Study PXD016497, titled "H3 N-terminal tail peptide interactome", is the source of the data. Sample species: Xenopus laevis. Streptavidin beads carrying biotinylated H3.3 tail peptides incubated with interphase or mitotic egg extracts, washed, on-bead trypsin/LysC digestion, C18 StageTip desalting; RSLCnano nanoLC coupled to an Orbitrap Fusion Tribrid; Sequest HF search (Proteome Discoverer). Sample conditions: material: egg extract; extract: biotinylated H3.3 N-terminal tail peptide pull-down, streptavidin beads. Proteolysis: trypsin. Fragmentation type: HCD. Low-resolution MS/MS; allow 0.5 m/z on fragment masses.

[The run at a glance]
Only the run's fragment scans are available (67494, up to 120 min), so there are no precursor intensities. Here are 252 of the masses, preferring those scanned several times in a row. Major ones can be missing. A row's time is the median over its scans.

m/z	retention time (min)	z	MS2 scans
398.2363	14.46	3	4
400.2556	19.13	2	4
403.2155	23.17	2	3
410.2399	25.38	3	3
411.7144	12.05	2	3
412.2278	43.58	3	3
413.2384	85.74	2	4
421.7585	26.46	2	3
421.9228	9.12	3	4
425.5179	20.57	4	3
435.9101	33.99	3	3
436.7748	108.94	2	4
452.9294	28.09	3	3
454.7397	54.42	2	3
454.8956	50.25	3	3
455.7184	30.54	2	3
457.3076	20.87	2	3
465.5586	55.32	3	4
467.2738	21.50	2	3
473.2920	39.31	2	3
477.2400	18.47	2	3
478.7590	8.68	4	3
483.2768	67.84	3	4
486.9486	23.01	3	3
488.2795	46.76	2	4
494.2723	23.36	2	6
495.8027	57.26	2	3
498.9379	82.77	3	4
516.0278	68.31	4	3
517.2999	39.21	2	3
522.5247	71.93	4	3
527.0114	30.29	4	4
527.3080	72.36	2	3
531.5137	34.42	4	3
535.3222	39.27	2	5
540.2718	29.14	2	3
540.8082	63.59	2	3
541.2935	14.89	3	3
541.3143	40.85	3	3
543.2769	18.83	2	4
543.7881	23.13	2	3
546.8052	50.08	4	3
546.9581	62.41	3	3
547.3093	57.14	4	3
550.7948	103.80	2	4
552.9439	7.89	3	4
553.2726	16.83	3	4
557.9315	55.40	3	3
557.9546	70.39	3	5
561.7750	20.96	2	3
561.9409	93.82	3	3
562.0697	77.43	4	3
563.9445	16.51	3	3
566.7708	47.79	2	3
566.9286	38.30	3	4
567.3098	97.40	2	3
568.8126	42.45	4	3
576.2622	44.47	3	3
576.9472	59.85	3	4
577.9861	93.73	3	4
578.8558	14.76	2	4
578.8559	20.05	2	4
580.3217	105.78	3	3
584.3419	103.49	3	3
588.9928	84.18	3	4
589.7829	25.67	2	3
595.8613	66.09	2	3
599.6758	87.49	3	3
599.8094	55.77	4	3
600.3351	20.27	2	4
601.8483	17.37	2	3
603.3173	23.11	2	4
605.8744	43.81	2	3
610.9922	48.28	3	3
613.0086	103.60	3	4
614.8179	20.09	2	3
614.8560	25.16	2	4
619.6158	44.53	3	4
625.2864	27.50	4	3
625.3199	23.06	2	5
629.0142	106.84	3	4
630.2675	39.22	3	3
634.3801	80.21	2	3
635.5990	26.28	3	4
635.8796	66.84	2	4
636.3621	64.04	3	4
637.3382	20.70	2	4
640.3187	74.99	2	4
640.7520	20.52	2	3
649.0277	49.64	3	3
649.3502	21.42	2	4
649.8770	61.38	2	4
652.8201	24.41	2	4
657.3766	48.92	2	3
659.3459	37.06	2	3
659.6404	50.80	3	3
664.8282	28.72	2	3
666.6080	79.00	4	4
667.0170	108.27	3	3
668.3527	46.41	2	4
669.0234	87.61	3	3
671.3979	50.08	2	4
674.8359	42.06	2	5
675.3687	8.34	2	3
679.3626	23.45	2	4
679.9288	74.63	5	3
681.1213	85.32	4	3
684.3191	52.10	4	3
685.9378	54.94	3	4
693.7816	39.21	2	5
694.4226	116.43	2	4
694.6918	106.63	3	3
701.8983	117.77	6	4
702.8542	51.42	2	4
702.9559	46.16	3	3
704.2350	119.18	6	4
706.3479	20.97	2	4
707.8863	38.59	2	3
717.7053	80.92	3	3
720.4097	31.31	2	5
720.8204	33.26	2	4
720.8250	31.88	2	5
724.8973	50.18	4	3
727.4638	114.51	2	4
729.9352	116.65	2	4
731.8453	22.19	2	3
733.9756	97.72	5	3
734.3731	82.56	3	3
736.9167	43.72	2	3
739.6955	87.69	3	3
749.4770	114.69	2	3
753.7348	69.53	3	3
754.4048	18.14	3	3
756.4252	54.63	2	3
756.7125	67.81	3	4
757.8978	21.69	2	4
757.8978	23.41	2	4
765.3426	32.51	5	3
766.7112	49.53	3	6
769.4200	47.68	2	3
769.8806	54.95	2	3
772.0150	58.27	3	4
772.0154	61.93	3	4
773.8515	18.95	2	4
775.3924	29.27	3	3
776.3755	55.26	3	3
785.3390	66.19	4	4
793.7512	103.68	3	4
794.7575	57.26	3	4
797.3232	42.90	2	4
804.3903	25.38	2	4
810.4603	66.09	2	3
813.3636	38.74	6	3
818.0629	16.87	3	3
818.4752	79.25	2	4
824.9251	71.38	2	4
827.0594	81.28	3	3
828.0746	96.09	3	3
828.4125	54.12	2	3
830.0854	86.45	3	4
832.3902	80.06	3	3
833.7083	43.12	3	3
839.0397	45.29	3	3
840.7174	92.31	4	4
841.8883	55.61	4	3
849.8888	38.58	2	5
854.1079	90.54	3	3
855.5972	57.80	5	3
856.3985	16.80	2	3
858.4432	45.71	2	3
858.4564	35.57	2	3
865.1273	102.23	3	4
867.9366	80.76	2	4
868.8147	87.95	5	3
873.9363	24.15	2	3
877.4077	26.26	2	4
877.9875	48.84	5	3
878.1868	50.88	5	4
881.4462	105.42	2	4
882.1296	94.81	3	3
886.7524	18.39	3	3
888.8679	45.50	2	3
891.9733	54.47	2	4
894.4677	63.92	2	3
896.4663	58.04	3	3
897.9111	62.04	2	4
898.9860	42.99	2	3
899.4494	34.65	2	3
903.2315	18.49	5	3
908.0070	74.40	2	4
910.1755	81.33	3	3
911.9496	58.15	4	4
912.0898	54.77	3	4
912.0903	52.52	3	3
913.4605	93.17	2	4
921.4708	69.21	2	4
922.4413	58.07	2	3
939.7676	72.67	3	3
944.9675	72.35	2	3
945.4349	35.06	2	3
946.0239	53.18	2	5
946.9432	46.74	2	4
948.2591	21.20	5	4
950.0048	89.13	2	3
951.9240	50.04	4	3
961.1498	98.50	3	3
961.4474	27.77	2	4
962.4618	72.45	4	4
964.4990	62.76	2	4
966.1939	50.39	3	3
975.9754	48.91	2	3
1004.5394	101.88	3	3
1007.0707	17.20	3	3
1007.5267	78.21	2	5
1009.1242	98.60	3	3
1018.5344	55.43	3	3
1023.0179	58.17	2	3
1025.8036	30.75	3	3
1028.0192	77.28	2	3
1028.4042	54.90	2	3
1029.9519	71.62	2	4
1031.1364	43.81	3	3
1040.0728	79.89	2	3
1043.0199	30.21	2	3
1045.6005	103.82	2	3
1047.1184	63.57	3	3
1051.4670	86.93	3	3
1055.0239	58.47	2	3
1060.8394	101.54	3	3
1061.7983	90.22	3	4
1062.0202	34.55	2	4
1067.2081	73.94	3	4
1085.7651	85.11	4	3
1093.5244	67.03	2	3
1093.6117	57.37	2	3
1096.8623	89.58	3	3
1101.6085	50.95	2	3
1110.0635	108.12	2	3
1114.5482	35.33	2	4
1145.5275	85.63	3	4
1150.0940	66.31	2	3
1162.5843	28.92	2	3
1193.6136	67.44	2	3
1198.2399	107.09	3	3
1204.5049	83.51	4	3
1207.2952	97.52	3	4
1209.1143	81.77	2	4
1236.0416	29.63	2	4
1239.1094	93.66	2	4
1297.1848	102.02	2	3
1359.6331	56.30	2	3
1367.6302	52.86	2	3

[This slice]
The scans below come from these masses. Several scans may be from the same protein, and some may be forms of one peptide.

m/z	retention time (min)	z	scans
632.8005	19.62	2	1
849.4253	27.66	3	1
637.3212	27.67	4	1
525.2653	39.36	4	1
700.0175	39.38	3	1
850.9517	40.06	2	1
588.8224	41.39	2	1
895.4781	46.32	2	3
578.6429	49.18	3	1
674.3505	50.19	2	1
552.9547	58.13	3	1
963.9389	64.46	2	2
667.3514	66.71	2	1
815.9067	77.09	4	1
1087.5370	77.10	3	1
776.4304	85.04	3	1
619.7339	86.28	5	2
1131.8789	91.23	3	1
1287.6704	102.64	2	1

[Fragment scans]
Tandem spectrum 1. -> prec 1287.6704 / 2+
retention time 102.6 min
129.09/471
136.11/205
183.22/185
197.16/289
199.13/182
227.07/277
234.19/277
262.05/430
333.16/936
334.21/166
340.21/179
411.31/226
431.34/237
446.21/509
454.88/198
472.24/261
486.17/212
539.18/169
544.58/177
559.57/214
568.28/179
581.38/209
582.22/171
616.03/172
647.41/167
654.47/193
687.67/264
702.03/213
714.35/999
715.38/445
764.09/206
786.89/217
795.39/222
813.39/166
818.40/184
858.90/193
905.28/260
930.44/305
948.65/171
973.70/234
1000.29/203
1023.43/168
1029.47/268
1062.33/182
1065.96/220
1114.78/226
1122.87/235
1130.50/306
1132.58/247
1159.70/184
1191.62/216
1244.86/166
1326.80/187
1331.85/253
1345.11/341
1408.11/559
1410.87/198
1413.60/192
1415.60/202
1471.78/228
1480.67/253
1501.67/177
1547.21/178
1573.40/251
Best candidate: NFALLGAGSGSEGGLITVTDPDLIEK (90%)
Protein: Ubiquitin-like modifier-activating enzyme 6 (uba6.L, A0A8J1MZ58)
Peak identities:
714.35 → y6
333.16 → b3
446.21 → b4
129.09 → y1-H2O
715.38 → y6 iso1
262.05 → b2
1130.50 → y10
930.44 → y8
234.19 → a2
1029.47 → y9
813.39 → b9-H2O

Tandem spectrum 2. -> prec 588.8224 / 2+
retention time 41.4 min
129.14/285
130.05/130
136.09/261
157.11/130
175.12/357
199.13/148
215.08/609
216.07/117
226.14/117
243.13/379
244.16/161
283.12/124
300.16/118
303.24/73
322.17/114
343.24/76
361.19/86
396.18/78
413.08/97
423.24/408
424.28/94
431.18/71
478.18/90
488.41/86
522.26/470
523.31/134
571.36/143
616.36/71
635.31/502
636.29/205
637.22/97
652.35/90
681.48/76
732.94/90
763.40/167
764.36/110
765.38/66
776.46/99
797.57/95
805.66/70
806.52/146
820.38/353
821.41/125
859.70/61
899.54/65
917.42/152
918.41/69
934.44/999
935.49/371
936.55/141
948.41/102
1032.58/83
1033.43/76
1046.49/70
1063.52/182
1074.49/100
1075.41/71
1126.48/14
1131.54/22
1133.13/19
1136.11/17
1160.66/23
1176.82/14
Best candidate: LENGQLVTFR (99%)
Protein: Ubiquitin-like modifier-activating enzyme 6 (uba6.L, A0A8J1MZ58)
Peak identities:
934.44 → y8
215.08 → a2
635.31 → y5
522.26 → y4
423.24 → y3
243.13 → b2
935.49 → y8 iso1
175.12 → y1
820.38 → y7
636.29 → y5 iso1
1063.52 → y9
763.40 → y6
917.42 → y8-NH3
523.31 → y4 iso1
157.11 → y1-H2O
821.41 → y7 iso1
322.17 → y2
424.28 → y3 iso1
396.18 → b4-H2O
1046.49 → y9-NH3
918.41 → y8-NH3 iso1

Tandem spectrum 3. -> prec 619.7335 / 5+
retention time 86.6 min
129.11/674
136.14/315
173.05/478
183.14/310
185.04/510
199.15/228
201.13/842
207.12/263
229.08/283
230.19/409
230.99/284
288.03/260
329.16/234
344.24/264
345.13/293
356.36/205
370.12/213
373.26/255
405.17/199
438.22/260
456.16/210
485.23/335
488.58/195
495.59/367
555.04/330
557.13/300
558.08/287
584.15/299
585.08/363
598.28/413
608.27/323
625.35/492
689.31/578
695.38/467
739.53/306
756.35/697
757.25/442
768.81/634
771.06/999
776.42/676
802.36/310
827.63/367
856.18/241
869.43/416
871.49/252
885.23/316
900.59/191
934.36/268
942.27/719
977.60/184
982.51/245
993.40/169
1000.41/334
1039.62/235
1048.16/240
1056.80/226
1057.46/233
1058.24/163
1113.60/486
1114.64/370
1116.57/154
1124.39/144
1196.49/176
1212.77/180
Best candidate: DGKPLNMILDDGGDLTNLVHSKYPQLLK (99%)
Protein: Adenosylhomocysteinase A (ahcy-a, P51893)
Peak identities:
771.06 → y13++
942.27 → y17++ or b18++
756.35 → b7
129.11 → y1-H2O
625.35 → b6
1113.60 → y9
173.05 → b2
757.25 → b7 iso1
869.43 → b8
598.28 → y5
1114.64 → y9 iso1
827.63 → y14++
608.27 → b6-NH3
885.23 → y15++
136.14 → imm. Y
373.26 → y3
871.49 → y7-H2O
982.51 → b9
1048.16 → y19-H2O++
1057.46 → y19++
1212.77 → y10

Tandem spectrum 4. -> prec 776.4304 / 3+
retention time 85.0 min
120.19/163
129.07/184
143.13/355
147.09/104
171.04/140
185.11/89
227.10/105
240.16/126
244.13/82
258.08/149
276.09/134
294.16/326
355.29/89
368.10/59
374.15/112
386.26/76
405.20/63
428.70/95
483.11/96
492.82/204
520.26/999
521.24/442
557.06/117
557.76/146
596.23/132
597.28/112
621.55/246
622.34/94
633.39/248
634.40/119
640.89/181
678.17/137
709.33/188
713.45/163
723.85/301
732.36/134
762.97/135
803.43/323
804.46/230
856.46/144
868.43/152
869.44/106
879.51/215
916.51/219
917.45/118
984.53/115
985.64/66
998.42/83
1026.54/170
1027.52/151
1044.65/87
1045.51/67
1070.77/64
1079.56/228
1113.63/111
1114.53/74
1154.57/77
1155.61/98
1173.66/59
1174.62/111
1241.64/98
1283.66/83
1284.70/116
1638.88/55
Best candidate: AVPVRQDIFQEQLAVIPEFK (99%)
Protein: Coatomer subunit gamma-2 (copg2, Q6DKD7)
Peak identities:
520.26 → y4
521.24 → y4 iso1
143.13 → a2
294.16 → y2
803.43 → y7
633.39 → y5
1079.56 → y18++
916.51 → y8
879.51 → b8
129.07 → y1-H2O
1026.54 → b9
120.19 → imm. F
171.04 → b2
762.97 → b13++
276.09 → y2-H2O
732.36 → y6
240.16 → a3
634.40 → y5 iso1
917.45 → y8 iso1
1284.70 → y11-NH3
147.09 → y1
1155.61 → y10-H2O
1044.65 → y9
1283.66 → b11
1154.57 → b10
1045.51 → y9 iso1
1070.77 → y18-NH3++
405.20 → y3-H2O
1173.66 → y10

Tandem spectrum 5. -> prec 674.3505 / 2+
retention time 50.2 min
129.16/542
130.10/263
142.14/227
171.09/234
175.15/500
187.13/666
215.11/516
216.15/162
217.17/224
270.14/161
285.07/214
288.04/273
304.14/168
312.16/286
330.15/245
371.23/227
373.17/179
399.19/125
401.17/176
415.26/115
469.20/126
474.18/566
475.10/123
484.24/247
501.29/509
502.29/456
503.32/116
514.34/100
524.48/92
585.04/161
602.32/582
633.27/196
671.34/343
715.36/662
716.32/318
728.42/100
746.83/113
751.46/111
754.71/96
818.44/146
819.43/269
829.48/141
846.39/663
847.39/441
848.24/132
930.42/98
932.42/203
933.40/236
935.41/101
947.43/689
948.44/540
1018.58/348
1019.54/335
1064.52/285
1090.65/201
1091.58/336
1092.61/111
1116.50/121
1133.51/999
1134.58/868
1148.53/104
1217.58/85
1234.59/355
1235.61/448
Best candidate: ITDATMLQGIER (99%)
Protein: Coatomer subunit gamma-2 (copg2, Q6DKD7)
Peak identities:
1133.51 → y10
1134.58 → y10 iso1
947.43 → y8
187.13 → a2
846.39 → y7
715.36 → y6
602.32 → y5
474.18 → y4
215.11 → b2
175.15 → y1
847.39 → y7 iso1
1234.59 → y11
1018.58 → y9
716.32 → y6 iso1
312.16 → b3-H2O
484.24 → b5-H2O
330.15 → b3
633.27 → b6
373.17 → a4
401.17 → b4
304.14 → y2
399.19 → y3-H2O
475.10 → y4 iso1
1116.50 → y10-NH3
728.42 → b7-H2O
930.42 → y8-NH3
1217.58 → y11-NH3

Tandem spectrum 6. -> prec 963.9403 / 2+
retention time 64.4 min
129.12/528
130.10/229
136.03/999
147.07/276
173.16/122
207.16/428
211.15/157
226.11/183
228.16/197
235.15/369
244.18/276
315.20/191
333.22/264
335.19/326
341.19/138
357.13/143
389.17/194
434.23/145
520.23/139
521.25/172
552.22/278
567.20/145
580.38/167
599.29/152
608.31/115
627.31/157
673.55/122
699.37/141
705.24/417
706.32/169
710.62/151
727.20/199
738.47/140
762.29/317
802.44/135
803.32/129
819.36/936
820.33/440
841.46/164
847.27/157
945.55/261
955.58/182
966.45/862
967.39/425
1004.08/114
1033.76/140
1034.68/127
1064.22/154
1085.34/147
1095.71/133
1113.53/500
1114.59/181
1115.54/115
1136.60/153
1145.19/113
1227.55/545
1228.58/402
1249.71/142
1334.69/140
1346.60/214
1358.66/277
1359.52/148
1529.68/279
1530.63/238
Best candidate: AYYGNMNFFGGPSSTSVK (99%)
Protein: DNA polymerase epsilon subunit (XELAEV_18039628mg, A0A974H840)
Peak identities:
136.03 → imm. Y
819.36 → y9
966.45 → y10
1227.55 → y12
129.12 → y1-H2O
1113.53 → y11
820.33 → y9 iso1
207.16 → a2
967.39 → y10 iso1
705.24 → y7
1228.58 → y12 iso1
235.15 → b2
762.29 → y8
1529.68 → y15
552.22 → b5-NH3
1358.66 → y13
147.07 → y1
333.22 → y3
1530.63 → y15 iso1
228.16 → y2-H2O
315.20 → y3-H2O
1114.59 → y11 iso1
521.25 → y5
706.32 → y7 iso1
1359.52 → y13 iso1
434.23 → y4
608.31 → y6

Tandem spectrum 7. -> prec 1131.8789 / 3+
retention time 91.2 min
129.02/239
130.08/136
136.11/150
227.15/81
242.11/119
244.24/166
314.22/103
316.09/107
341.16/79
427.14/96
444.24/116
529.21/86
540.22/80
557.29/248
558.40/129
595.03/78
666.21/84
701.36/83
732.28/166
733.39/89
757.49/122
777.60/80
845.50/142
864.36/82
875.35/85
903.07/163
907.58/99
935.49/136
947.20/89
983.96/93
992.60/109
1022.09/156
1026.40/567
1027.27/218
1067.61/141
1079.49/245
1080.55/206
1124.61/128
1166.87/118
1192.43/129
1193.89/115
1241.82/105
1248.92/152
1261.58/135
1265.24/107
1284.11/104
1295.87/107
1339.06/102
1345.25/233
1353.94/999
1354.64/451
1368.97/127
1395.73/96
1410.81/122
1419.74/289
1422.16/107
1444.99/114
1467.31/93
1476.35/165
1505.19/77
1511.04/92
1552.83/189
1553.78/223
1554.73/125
Best candidate: SDLQLMPLSFEKDDDSNEHISFITAASNLR (90%)
Protein: Ubiquitin-like modifier-activating enzyme 6 (uba6.L, A0A8J1MZ58)
Peak identities:
1353.94 → y24++
557.29 → b5
1079.49 → y10
1553.78 → b28++
1080.55 → y10 iso1
732.28 → y7
1248.92 → y22++
845.50 → y8
1261.58 → b11
444.24 → b4
992.60 → y9
316.09 → b3
427.14 → b4-NH3
733.39 → y7 iso1

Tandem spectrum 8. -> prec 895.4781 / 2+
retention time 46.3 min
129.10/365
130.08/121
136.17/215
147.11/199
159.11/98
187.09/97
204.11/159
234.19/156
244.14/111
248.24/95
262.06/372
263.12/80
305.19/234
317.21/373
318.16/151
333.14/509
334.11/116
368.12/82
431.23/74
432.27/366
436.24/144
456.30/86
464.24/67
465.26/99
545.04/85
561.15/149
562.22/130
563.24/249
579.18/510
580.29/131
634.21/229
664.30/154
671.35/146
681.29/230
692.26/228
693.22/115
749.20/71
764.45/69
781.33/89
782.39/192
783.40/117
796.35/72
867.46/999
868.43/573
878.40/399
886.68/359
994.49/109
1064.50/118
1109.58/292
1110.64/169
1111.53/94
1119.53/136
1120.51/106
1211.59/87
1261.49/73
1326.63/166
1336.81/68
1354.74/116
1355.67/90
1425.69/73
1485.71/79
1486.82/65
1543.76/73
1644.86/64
Best candidate: SVTNLRPLLDSGTMGTK (99%)
Protein: Ubiquitin-like modifier-activating enzyme 6 (uba6.L, A0A8J1MZ58)
Peak identities:
129.10 → y1-H2O
886.68 → prec-H2O++
1109.58 → b10
305.19 → y3
681.29 → y7
147.11 → y1
1110.64 → b10 iso1
664.30 → y7-NH3
671.35 → b6
436.24 → y4
1119.53 → y11
1354.74 → b13
994.49 → b9
1120.51 → y11 iso1
159.11 → a2
187.09 → b2
248.24 → y2
1355.67 → b13 iso1
796.35 → y8
1336.81 → b13-H2O

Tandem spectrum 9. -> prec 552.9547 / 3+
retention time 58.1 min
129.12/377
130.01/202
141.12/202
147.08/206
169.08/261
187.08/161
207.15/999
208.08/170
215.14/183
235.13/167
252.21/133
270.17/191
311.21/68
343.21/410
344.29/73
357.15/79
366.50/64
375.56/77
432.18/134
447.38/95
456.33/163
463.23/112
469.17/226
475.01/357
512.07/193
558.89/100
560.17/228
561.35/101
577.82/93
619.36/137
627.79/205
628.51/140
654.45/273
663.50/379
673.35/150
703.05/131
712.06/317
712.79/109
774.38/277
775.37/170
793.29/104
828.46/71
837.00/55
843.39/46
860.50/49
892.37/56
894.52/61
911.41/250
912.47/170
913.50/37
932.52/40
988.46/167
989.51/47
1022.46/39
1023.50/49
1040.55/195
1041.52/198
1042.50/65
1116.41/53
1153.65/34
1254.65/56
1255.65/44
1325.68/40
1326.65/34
Best candidate: SFPATIEHTIQWAR (99%)
Protein: Ubiquitin-like modifier-activating enzyme 6 (uba6.L, A0A8J1MZ58)
Peak identities:
207.15 → a2
663.50 → y11++
475.01 → y12+++
712.06 → y12++
774.38 → y6
654.45 → y11-H2O++
911.41 → y7
560.17 → y4
627.79 → y10++
1040.55 → y8
912.47 → y7 iso1
775.37 → y6 iso1
235.13 → b2
456.33 → y7++
673.35 → y5
432.18 → y3
703.05 → y12-H2O++
561.35 → y4 iso1
447.38 → y7-H2O++
894.52 → y7-NH3
1254.65 → y10
1023.50 → y8-NH3
1255.65 → y10 iso1
1325.68 → y11
1022.46 → y8-H2O
1153.65 → y9
1326.65 → y11 iso1

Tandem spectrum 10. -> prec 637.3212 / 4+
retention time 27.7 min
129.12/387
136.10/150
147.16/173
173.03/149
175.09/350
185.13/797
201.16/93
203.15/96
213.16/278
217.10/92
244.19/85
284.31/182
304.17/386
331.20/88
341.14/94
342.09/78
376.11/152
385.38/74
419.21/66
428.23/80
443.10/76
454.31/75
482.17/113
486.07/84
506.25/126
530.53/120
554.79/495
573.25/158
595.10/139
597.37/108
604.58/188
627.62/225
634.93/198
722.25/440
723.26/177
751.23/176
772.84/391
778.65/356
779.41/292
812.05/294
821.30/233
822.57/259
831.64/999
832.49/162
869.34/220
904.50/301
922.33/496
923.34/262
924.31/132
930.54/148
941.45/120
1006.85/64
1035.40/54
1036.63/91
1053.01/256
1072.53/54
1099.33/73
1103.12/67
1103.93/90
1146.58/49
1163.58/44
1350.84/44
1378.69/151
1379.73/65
Best candidate: IVETDETVRKPDQITVSSEDER (99%)
Protein: Ubiquitin-like modifier-activating enzyme 6 (uba6.L, A0A8J1MZ58)
Peak identities:
185.13 → a2
922.33 → y8
722.25 → y6
304.17 → y2
778.65 → y20+++
175.09 → y1
812.05 → y21+++
213.16 → b2
923.34 → y8 iso1
1053.01 → y18++
821.30 → y7
869.34 → b8-H2O
634.93 → b11++
723.26 → y6 iso1
930.54 → y16++
443.10 → b4
1103.12 → y19++
419.21 → y3
1035.40 → y9
1146.58 → y10-NH3
1163.58 → y10

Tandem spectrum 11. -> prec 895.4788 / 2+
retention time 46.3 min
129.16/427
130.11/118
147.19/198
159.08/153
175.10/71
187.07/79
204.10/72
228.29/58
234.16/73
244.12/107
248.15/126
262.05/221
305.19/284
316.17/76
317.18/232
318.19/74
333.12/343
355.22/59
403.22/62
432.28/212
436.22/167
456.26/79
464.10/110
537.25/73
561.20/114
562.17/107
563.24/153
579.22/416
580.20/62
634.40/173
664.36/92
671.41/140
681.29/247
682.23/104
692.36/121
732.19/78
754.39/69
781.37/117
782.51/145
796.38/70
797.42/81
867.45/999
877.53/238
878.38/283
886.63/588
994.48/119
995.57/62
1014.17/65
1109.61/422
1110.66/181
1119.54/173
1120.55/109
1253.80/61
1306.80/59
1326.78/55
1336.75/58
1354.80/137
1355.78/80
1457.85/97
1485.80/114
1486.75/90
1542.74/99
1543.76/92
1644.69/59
Same precursor as scan 8 and at about the same time. Recurring here: scan 8's b13, y1, y2, y3, y4, y7, y8 and y11.
Best candidate: SVTNLRPLLDSGTMGTK (99%)
Protein: Ubiquitin-like modifier-activating enzyme 6 (uba6.L, A0A8J1MZ58)
Peak identities:
886.63 → prec-H2O++
129.16 → y1-H2O
1109.61 → b10
305.19 → y3
681.29 → y7
147.19 → y1
1110.66 → b10 iso1
1119.54 → y11
436.22 → y4
159.08 → a2
671.41 → b6
1354.80 → b13
248.15 → y2
994.48 → b9
1485.80 → b14
1120.55 → y11 iso1
682.23 → y7 iso1
1542.74 → b15
1543.76 → b15 iso1
664.36 → y7-NH3
1486.75 → b14 iso1
1355.78 → b13 iso1
187.07 → b2
537.25 → y5
796.38 → y8
995.57 → b9 iso1
1253.80 → b12
1336.75 → b13-H2O
1326.78 → a13

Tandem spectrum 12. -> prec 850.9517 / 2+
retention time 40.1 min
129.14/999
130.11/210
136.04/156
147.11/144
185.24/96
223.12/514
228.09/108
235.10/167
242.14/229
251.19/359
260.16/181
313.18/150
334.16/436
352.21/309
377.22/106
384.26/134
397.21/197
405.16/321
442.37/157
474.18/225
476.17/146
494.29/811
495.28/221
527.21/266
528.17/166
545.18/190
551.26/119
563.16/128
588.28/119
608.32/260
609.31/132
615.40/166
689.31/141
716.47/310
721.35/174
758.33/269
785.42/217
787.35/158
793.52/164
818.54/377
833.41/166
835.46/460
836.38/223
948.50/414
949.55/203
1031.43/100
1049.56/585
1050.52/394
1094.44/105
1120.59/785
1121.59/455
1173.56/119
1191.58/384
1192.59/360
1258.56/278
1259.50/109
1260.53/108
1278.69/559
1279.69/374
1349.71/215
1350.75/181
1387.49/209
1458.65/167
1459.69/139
Best candidate: SYTASAATLNINPHLK (99%)
Protein: Ubiquitin-like modifier-activating enzyme 6 (uba6.L, A0A8J1MZ58)
Peak identities:
129.14 → y1-H2O
494.29 → y4
1120.59 → y10
1049.56 → y9
1278.69 → y12
223.12 → a2
835.46 → y7
1121.59 → y10 iso1
334.16 → b3-H2O
948.50 → y8
1050.52 → y9 iso1
1191.58 → y11
1279.69 → y12 iso1
1192.59 → y11 iso1
251.19 → b2
405.16 → b4-H2O
352.21 → b3
608.32 → y5
242.14 → y2-H2O
836.38 → y7 iso1
495.28 → y4 iso1
1349.71 → y13
949.55 → y8 iso1
397.21 → y3
1350.75 → y13 iso1
260.16 → y2
721.35 → y6
136.04 → imm. Y
147.11 → y1
609.31 → y5 iso1
563.16 → b6-H2O

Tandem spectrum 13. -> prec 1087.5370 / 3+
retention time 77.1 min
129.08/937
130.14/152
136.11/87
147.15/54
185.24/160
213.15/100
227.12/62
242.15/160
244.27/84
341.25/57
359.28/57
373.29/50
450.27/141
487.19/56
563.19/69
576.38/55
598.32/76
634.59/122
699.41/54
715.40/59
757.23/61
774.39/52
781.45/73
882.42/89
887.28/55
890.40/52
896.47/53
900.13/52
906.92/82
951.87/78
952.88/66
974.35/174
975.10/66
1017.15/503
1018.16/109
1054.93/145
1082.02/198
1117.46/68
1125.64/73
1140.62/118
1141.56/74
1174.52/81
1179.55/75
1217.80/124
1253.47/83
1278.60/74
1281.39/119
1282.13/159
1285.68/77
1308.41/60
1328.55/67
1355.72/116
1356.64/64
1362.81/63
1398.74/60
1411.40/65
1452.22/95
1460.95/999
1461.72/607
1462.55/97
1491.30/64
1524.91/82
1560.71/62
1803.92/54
Best candidate: VLKPNFGASWEEVGDAYEKEETFALTTTK (99%)
Protein: Coatomer subunit gamma-2 (copg2, Q6DKD7)
Peak identities:
1460.95 → y26++
129.08 → y1-H2O
974.35 → y26+++
185.24 → a2
1054.93 → y28+++
450.27 → y4
1217.80 → y21++
634.59 → y6 or y11++
1281.39 → y23++
1140.62 → y10
213.15 → b2
882.42 → y8
136.11 → imm. Y
1253.47 → y22++
1524.91 → y27++
1174.52 → y20++
951.87 → y17++
1141.56 → y10 iso1
1125.64 → b20++
781.45 → y7
1560.71 → y13
341.25 → b3
699.41 → b6
1803.92 → y16
147.15 → y1
896.47 → b9-H2O

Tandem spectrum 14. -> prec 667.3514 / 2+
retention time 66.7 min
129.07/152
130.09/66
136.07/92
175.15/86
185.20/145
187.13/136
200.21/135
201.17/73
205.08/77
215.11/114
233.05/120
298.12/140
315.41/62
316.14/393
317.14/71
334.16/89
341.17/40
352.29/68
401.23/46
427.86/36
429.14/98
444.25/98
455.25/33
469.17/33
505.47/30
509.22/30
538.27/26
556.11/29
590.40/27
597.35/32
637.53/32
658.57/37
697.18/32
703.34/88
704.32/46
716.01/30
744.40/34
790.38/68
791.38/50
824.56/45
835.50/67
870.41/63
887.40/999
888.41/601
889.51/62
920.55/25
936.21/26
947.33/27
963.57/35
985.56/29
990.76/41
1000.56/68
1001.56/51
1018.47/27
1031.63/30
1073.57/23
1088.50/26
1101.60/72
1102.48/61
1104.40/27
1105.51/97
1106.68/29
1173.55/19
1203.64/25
Best candidate: MTTLPSPNLFGR (95%)
Protein: DNA polymerase epsilon subunit (XELAEV_18039628mg, A0A974H840)
Peak identities:
887.40 → y8
888.41 → y8 iso1
316.14 → b3-H2O
233.05 → b2
215.11 → b2-H2O or y2-NH3
444.25 → y8++
429.14 → b4-H2O
334.16 → b3
703.34 → y6
175.15 → y1
205.08 → a2
1101.60 → y10
352.29 → y6++
790.38 → y7
1000.56 → y9
870.41 → y8-NH3
1001.56 → y9 iso1
704.32 → y6 iso1

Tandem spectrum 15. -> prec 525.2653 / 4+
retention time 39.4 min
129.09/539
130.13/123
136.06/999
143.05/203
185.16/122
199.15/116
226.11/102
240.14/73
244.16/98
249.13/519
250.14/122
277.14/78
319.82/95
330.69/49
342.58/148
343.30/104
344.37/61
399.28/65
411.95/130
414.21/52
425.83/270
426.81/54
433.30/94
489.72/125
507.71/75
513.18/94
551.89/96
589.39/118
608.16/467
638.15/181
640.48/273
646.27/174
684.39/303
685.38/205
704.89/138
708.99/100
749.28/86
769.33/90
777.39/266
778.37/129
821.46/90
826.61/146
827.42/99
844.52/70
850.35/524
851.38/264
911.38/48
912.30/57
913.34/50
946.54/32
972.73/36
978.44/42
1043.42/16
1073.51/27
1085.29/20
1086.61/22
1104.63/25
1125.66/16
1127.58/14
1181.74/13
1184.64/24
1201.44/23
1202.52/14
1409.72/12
Best candidate: YLGLDKEGPFKPDHYRY (99%)
Protein: Adenosylhomocysteinase A (ahcy-a, P51893) (or a close relative)
Peak identities:
136.06 → imm. Y
850.35 → y6
249.13 → a2
608.16 → y15+++
640.48 → y10++
425.83 → y6++
851.38 → y6 iso1
638.15 → y4
826.61 → y13++
704.89 → y11++
489.72 → y7++
589.39 → y14+++
551.89 → b10-H2O++
319.82 → y4++
513.18 → y12+++
769.33 → y12++
277.14 → b2
911.38 → y15++
978.44 → y7
1125.66 → y8

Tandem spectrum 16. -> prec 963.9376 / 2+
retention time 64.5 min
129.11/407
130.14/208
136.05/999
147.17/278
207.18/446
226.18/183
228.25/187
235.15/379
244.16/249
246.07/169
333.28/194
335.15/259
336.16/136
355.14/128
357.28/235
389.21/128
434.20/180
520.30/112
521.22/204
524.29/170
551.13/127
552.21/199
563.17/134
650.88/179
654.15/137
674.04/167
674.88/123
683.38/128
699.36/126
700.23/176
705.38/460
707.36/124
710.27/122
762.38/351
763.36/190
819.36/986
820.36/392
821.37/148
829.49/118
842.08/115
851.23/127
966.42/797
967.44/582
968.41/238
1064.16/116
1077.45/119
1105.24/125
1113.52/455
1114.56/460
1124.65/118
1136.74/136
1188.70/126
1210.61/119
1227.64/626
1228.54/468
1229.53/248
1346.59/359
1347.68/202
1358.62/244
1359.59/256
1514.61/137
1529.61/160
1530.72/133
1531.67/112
The same precursor as scan 6 and at about the same time. Recurring here: scan 6's y7, y8, y9, y10, y11, y12, y13 and y15.
Best candidate: AYYGNMNFFGGPSSTSVK (99%)
Protein: DNA polymerase epsilon subunit (XELAEV_18039628mg, A0A974H840)
Peak identities:
136.05 → imm. Y
819.36 → y9
966.42 → y10
1227.64 → y12
967.44 → y10 iso1
1228.54 → y12 iso1
705.38 → y7
1113.52 → y11
207.18 → a2
129.11 → y1-H2O
820.36 → y9 iso1
235.15 → b2
762.38 → y8
147.17 → y1
1359.59 → y13 iso1
1358.62 → y13
521.22 → y5
552.21 → b5-NH3
333.28 → y3
763.36 → y8 iso1
228.25 → y2-H2O
434.20 → y4
700.23 → b6
246.07 → y2
1529.61 → y15
1530.72 → y15 iso1
551.13 → b5-H2O

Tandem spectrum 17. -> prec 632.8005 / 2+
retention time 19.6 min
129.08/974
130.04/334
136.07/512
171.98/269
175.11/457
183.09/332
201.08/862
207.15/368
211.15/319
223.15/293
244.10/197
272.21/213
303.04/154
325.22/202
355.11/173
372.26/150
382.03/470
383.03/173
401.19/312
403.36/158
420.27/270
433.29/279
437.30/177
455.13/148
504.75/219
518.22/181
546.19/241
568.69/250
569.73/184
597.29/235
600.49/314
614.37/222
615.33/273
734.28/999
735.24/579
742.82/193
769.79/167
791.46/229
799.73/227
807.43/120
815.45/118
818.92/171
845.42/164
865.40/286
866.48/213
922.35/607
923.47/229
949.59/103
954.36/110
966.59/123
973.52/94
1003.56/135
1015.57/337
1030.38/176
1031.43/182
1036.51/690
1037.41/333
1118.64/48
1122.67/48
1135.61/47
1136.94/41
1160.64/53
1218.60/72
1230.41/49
Best candidate: EVNGMTSLNGSR (99%)
Protein: Ubiquitin-like modifier-activating enzyme 6 (uba6.L, A0A8J1MZ58)
Peak identities:
734.28 → y7
201.08 → a2
1036.51 → y10
922.35 → y9
735.24 → y7 iso1
382.03 → b4-H2O
175.11 → y1
1037.41 → y10 iso1
211.15 → b2-H2O
865.40 → y8
433.29 → y4
615.33 → y6-H2O or b6-NH3
546.19 → y5
923.47 → y9 iso1
614.37 → b6-H2O
325.22 → b3-H2O
244.10 → y2-H2O
372.26 → a4
1003.56 → b10
815.45 → b8-NH3
1118.64 → y11-NH3
1135.61 → y11

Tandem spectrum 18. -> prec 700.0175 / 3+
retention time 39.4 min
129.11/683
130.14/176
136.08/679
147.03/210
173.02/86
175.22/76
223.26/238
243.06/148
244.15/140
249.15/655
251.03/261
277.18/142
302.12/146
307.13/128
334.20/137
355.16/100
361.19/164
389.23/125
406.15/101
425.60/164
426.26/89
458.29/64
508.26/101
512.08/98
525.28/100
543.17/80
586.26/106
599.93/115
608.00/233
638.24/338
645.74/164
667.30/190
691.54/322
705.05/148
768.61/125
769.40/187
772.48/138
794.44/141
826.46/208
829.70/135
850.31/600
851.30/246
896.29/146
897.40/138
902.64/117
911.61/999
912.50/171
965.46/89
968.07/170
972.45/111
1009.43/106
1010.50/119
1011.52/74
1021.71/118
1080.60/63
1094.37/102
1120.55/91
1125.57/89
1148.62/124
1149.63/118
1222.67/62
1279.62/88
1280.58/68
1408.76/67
Same neutral mass as scan 15, in a different charge state and at about the same time. Shared peaks include scan 15's b2, y4, y6, y8, y11++, y13++ and y15++.
Best candidate: YLGLDKEGPFKPDHYRY (99%)
Protein: Adenosylhomocysteinase A (ahcy-a, P51893) (or a close relative)
Peak identities:
911.61 → y15++
136.08 → imm. Y
249.15 → a2
850.31 → y6
638.24 → y4
851.30 → y6 iso1
826.46 → y13++
968.07 → y16++
645.74 → y16+++
705.05 → y11++
277.18 → b2
334.20 → b3
902.64 → y15-H2O++
1120.55 → b10
1125.57 → y8
1279.62 → y10
1280.58 → y10 iso1
1408.76 → y11
1222.67 → y9

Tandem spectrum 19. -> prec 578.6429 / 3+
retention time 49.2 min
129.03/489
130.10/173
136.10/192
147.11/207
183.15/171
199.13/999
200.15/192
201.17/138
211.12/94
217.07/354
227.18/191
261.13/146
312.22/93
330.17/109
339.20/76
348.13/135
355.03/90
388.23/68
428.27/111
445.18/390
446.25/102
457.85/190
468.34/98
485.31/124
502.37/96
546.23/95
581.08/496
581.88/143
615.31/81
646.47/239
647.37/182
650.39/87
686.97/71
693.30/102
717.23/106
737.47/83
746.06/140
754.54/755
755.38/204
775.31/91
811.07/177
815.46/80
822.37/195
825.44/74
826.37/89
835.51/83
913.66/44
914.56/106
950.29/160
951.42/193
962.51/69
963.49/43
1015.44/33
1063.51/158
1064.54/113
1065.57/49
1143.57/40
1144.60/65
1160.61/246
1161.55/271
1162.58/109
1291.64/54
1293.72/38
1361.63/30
Best candidate: IISEMPIKEFTPSNK (99%)
Protein: Ubiquitin-like modifier-activating enzyme 6 (uba6.L, A0A8J1MZ58)
Peak identities:
199.13 → a2
754.54 → y13++
581.08 → y10++
129.03 → y1-H2O
445.18 → y4
1160.61 → y10
646.47 → y11++
147.11 → y1
822.37 → y7
227.18 → b2
811.07 → y14++
1063.51 → y9
261.13 → y2
348.13 → y3
1064.54 → y9 iso1
428.27 → y4-NH3
330.17 → y3-H2O
446.25 → y4 iso1
693.30 → y6
546.23 → y5
737.47 → b13++
1291.64 → y11
1143.57 → y10-NH3

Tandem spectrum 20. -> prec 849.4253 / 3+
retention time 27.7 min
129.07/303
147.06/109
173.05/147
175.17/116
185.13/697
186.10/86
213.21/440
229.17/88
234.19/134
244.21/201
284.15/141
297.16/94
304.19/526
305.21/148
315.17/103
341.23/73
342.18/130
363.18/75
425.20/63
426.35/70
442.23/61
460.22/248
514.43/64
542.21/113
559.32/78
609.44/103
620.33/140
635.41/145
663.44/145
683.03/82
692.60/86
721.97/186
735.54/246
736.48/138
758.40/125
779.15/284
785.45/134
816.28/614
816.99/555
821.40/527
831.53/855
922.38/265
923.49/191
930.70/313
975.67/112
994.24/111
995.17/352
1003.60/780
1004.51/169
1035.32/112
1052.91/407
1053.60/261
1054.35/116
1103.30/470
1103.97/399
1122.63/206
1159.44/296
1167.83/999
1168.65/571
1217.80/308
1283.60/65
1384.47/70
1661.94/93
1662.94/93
Same neutral mass as scan 10, in a different charge state and at about the same time. The peaks in common include scan 10's y1, y2, y7, y8, y9, y16++, y18++ and y19++.
Best candidate: IVETDETVRKPDQITVSSEDER (99%)
Protein: Ubiquitin-like modifier-activating enzyme 6 (uba6.L, A0A8J1MZ58)
Peak identities:
1167.83 → y20++
185.13 → a2
821.40 → y7
304.19 → y2
1103.30 → y19++
213.21 → b2
1052.91 → y18++
995.17 → y17++
930.70 → y16++
779.15 → y20+++
922.38 → y8
923.49 → y8 iso1
635.41 → y5
342.18 → b3
175.17 → y1
1035.32 → y9
692.60 → b12++
426.35 → b4-NH3
425.20 → b4-H2O

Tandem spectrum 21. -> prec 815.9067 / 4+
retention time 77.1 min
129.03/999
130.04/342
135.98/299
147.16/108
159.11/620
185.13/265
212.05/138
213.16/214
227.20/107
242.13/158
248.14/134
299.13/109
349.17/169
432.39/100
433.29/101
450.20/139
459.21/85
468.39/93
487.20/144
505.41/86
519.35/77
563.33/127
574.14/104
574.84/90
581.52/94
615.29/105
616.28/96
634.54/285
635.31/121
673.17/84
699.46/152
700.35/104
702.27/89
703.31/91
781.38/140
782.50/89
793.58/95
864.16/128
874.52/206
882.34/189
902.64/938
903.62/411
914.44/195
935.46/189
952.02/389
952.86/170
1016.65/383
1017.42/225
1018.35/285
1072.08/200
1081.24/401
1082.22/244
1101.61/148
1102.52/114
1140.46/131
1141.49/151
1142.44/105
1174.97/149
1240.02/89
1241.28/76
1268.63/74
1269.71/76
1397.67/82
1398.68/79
The same neutral mass as scan 13, at another charge and at about the same time. Recurring here: scan 13's b2, y1, y4, y7, y8, y10 and y17++.
Best candidate: VLKPNFGASWEEVGDAYEKEETFALTTTK (99%)
Protein: Coatomer subunit gamma-2 (copg2, Q6DKD7)
Peak identities:
129.03 → y1-H2O
902.64 → y16++
159.11 → imm. W
1081.24 → y19++
952.02 → y17++
1016.65 → y18++
135.98 → imm. Y
634.54 → y6
185.13 → a2
213.16 → b2
914.44 → b9
882.34 → y8
349.17 → y3
699.46 → b6 or y12++
781.38 → y7
450.20 → y4
248.14 → y2
1140.46 → y10
563.33 → y5
147.16 → y1
615.29 → b11++
433.29 → y4-NH3
782.50 → y7 iso1
1397.67 → y12
1398.68 → y12 iso1
1268.63 → y11

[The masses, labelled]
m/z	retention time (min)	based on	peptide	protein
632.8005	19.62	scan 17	EVNGMTSLNGSR	uba6.L
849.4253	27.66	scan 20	IVETDETVRKPDQITVSSEDER	uba6.L
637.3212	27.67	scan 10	IVETDETVRKPDQITVSSEDER	uba6.L
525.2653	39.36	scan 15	YLGLDKEGPFKPDHYRY	ahcy-a (or a close relative)
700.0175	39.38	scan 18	YLGLDKEGPFKPDHYRY	ahcy-a (or a close relative)
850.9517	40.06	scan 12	SYTASAATLNINPHLK	uba6.L
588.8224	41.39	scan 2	LENGQLVTFR	uba6.L
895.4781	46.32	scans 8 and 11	SVTNLRPLLDSGTMGTK	uba6.L
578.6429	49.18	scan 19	IISEMPIKEFTPSNK	uba6.L
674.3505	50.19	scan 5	ITDATMLQGIER	copg2
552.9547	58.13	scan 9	SFPATIEHTIQWAR	uba6.L
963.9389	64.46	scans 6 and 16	AYYGNMNFFGGPSSTSVK	DNA polymerase epsilon subunit (A0A974H840)
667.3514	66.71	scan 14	MTTLPSPNLFGR	DNA polymerase epsilon subunit (A0A974H840)
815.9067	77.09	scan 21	VLKPNFGASWEEVGDAYEKEETFALTTTK	copg2
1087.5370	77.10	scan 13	VLKPNFGASWEEVGDAYEKEETFALTTTK	copg2
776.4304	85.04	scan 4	AVPVRQDIFQEQLAVIPEFK	copg2
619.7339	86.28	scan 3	DGKPLNMILDDGGDLTNLVHSKYPQLLK	ahcy-a
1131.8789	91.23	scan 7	SDLQLMPLSFEKDDDSNEHISFITAASNLR	uba6.L
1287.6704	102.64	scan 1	NFALLGAGSGSEGGLITVTDPDLIEK	uba6.L

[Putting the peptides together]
- Scans 1, 2, 7, 8, 9, 10, 11, 12, 17, 19 and 20: 9 peptides of Ubiquitin-like modifier-activating enzyme 6 (uba6.L, A0A8J1MZ58). These scans cover residues 216-237, 455-480, 499-514, 558-574, 606-619, 763-799 and 817-846 of its 1029 residues.
- Scans 3, 15 and 18: 2 peptides of Adenosylhomocysteinase A (ahcy-a, P51893). These scans cover residues 122-149 and 417-433 of its 433 residues. 1 of the peptides could also come from a close relative.
- Scans 4, 5, 13 and 21: 3 peptides of Coatomer subunit gamma-2 (copg2, Q6DKD7). These scans cover residues 131-142, 604-623 and 765-793 of its 872 residues.
- Scans 6, 14 and 16: 2 peptides of DNA polymerase epsilon subunit (XELAEV_18039628mg, A0A974H840). These scans cover residues 153-164 and 295-312 of its 569 residues.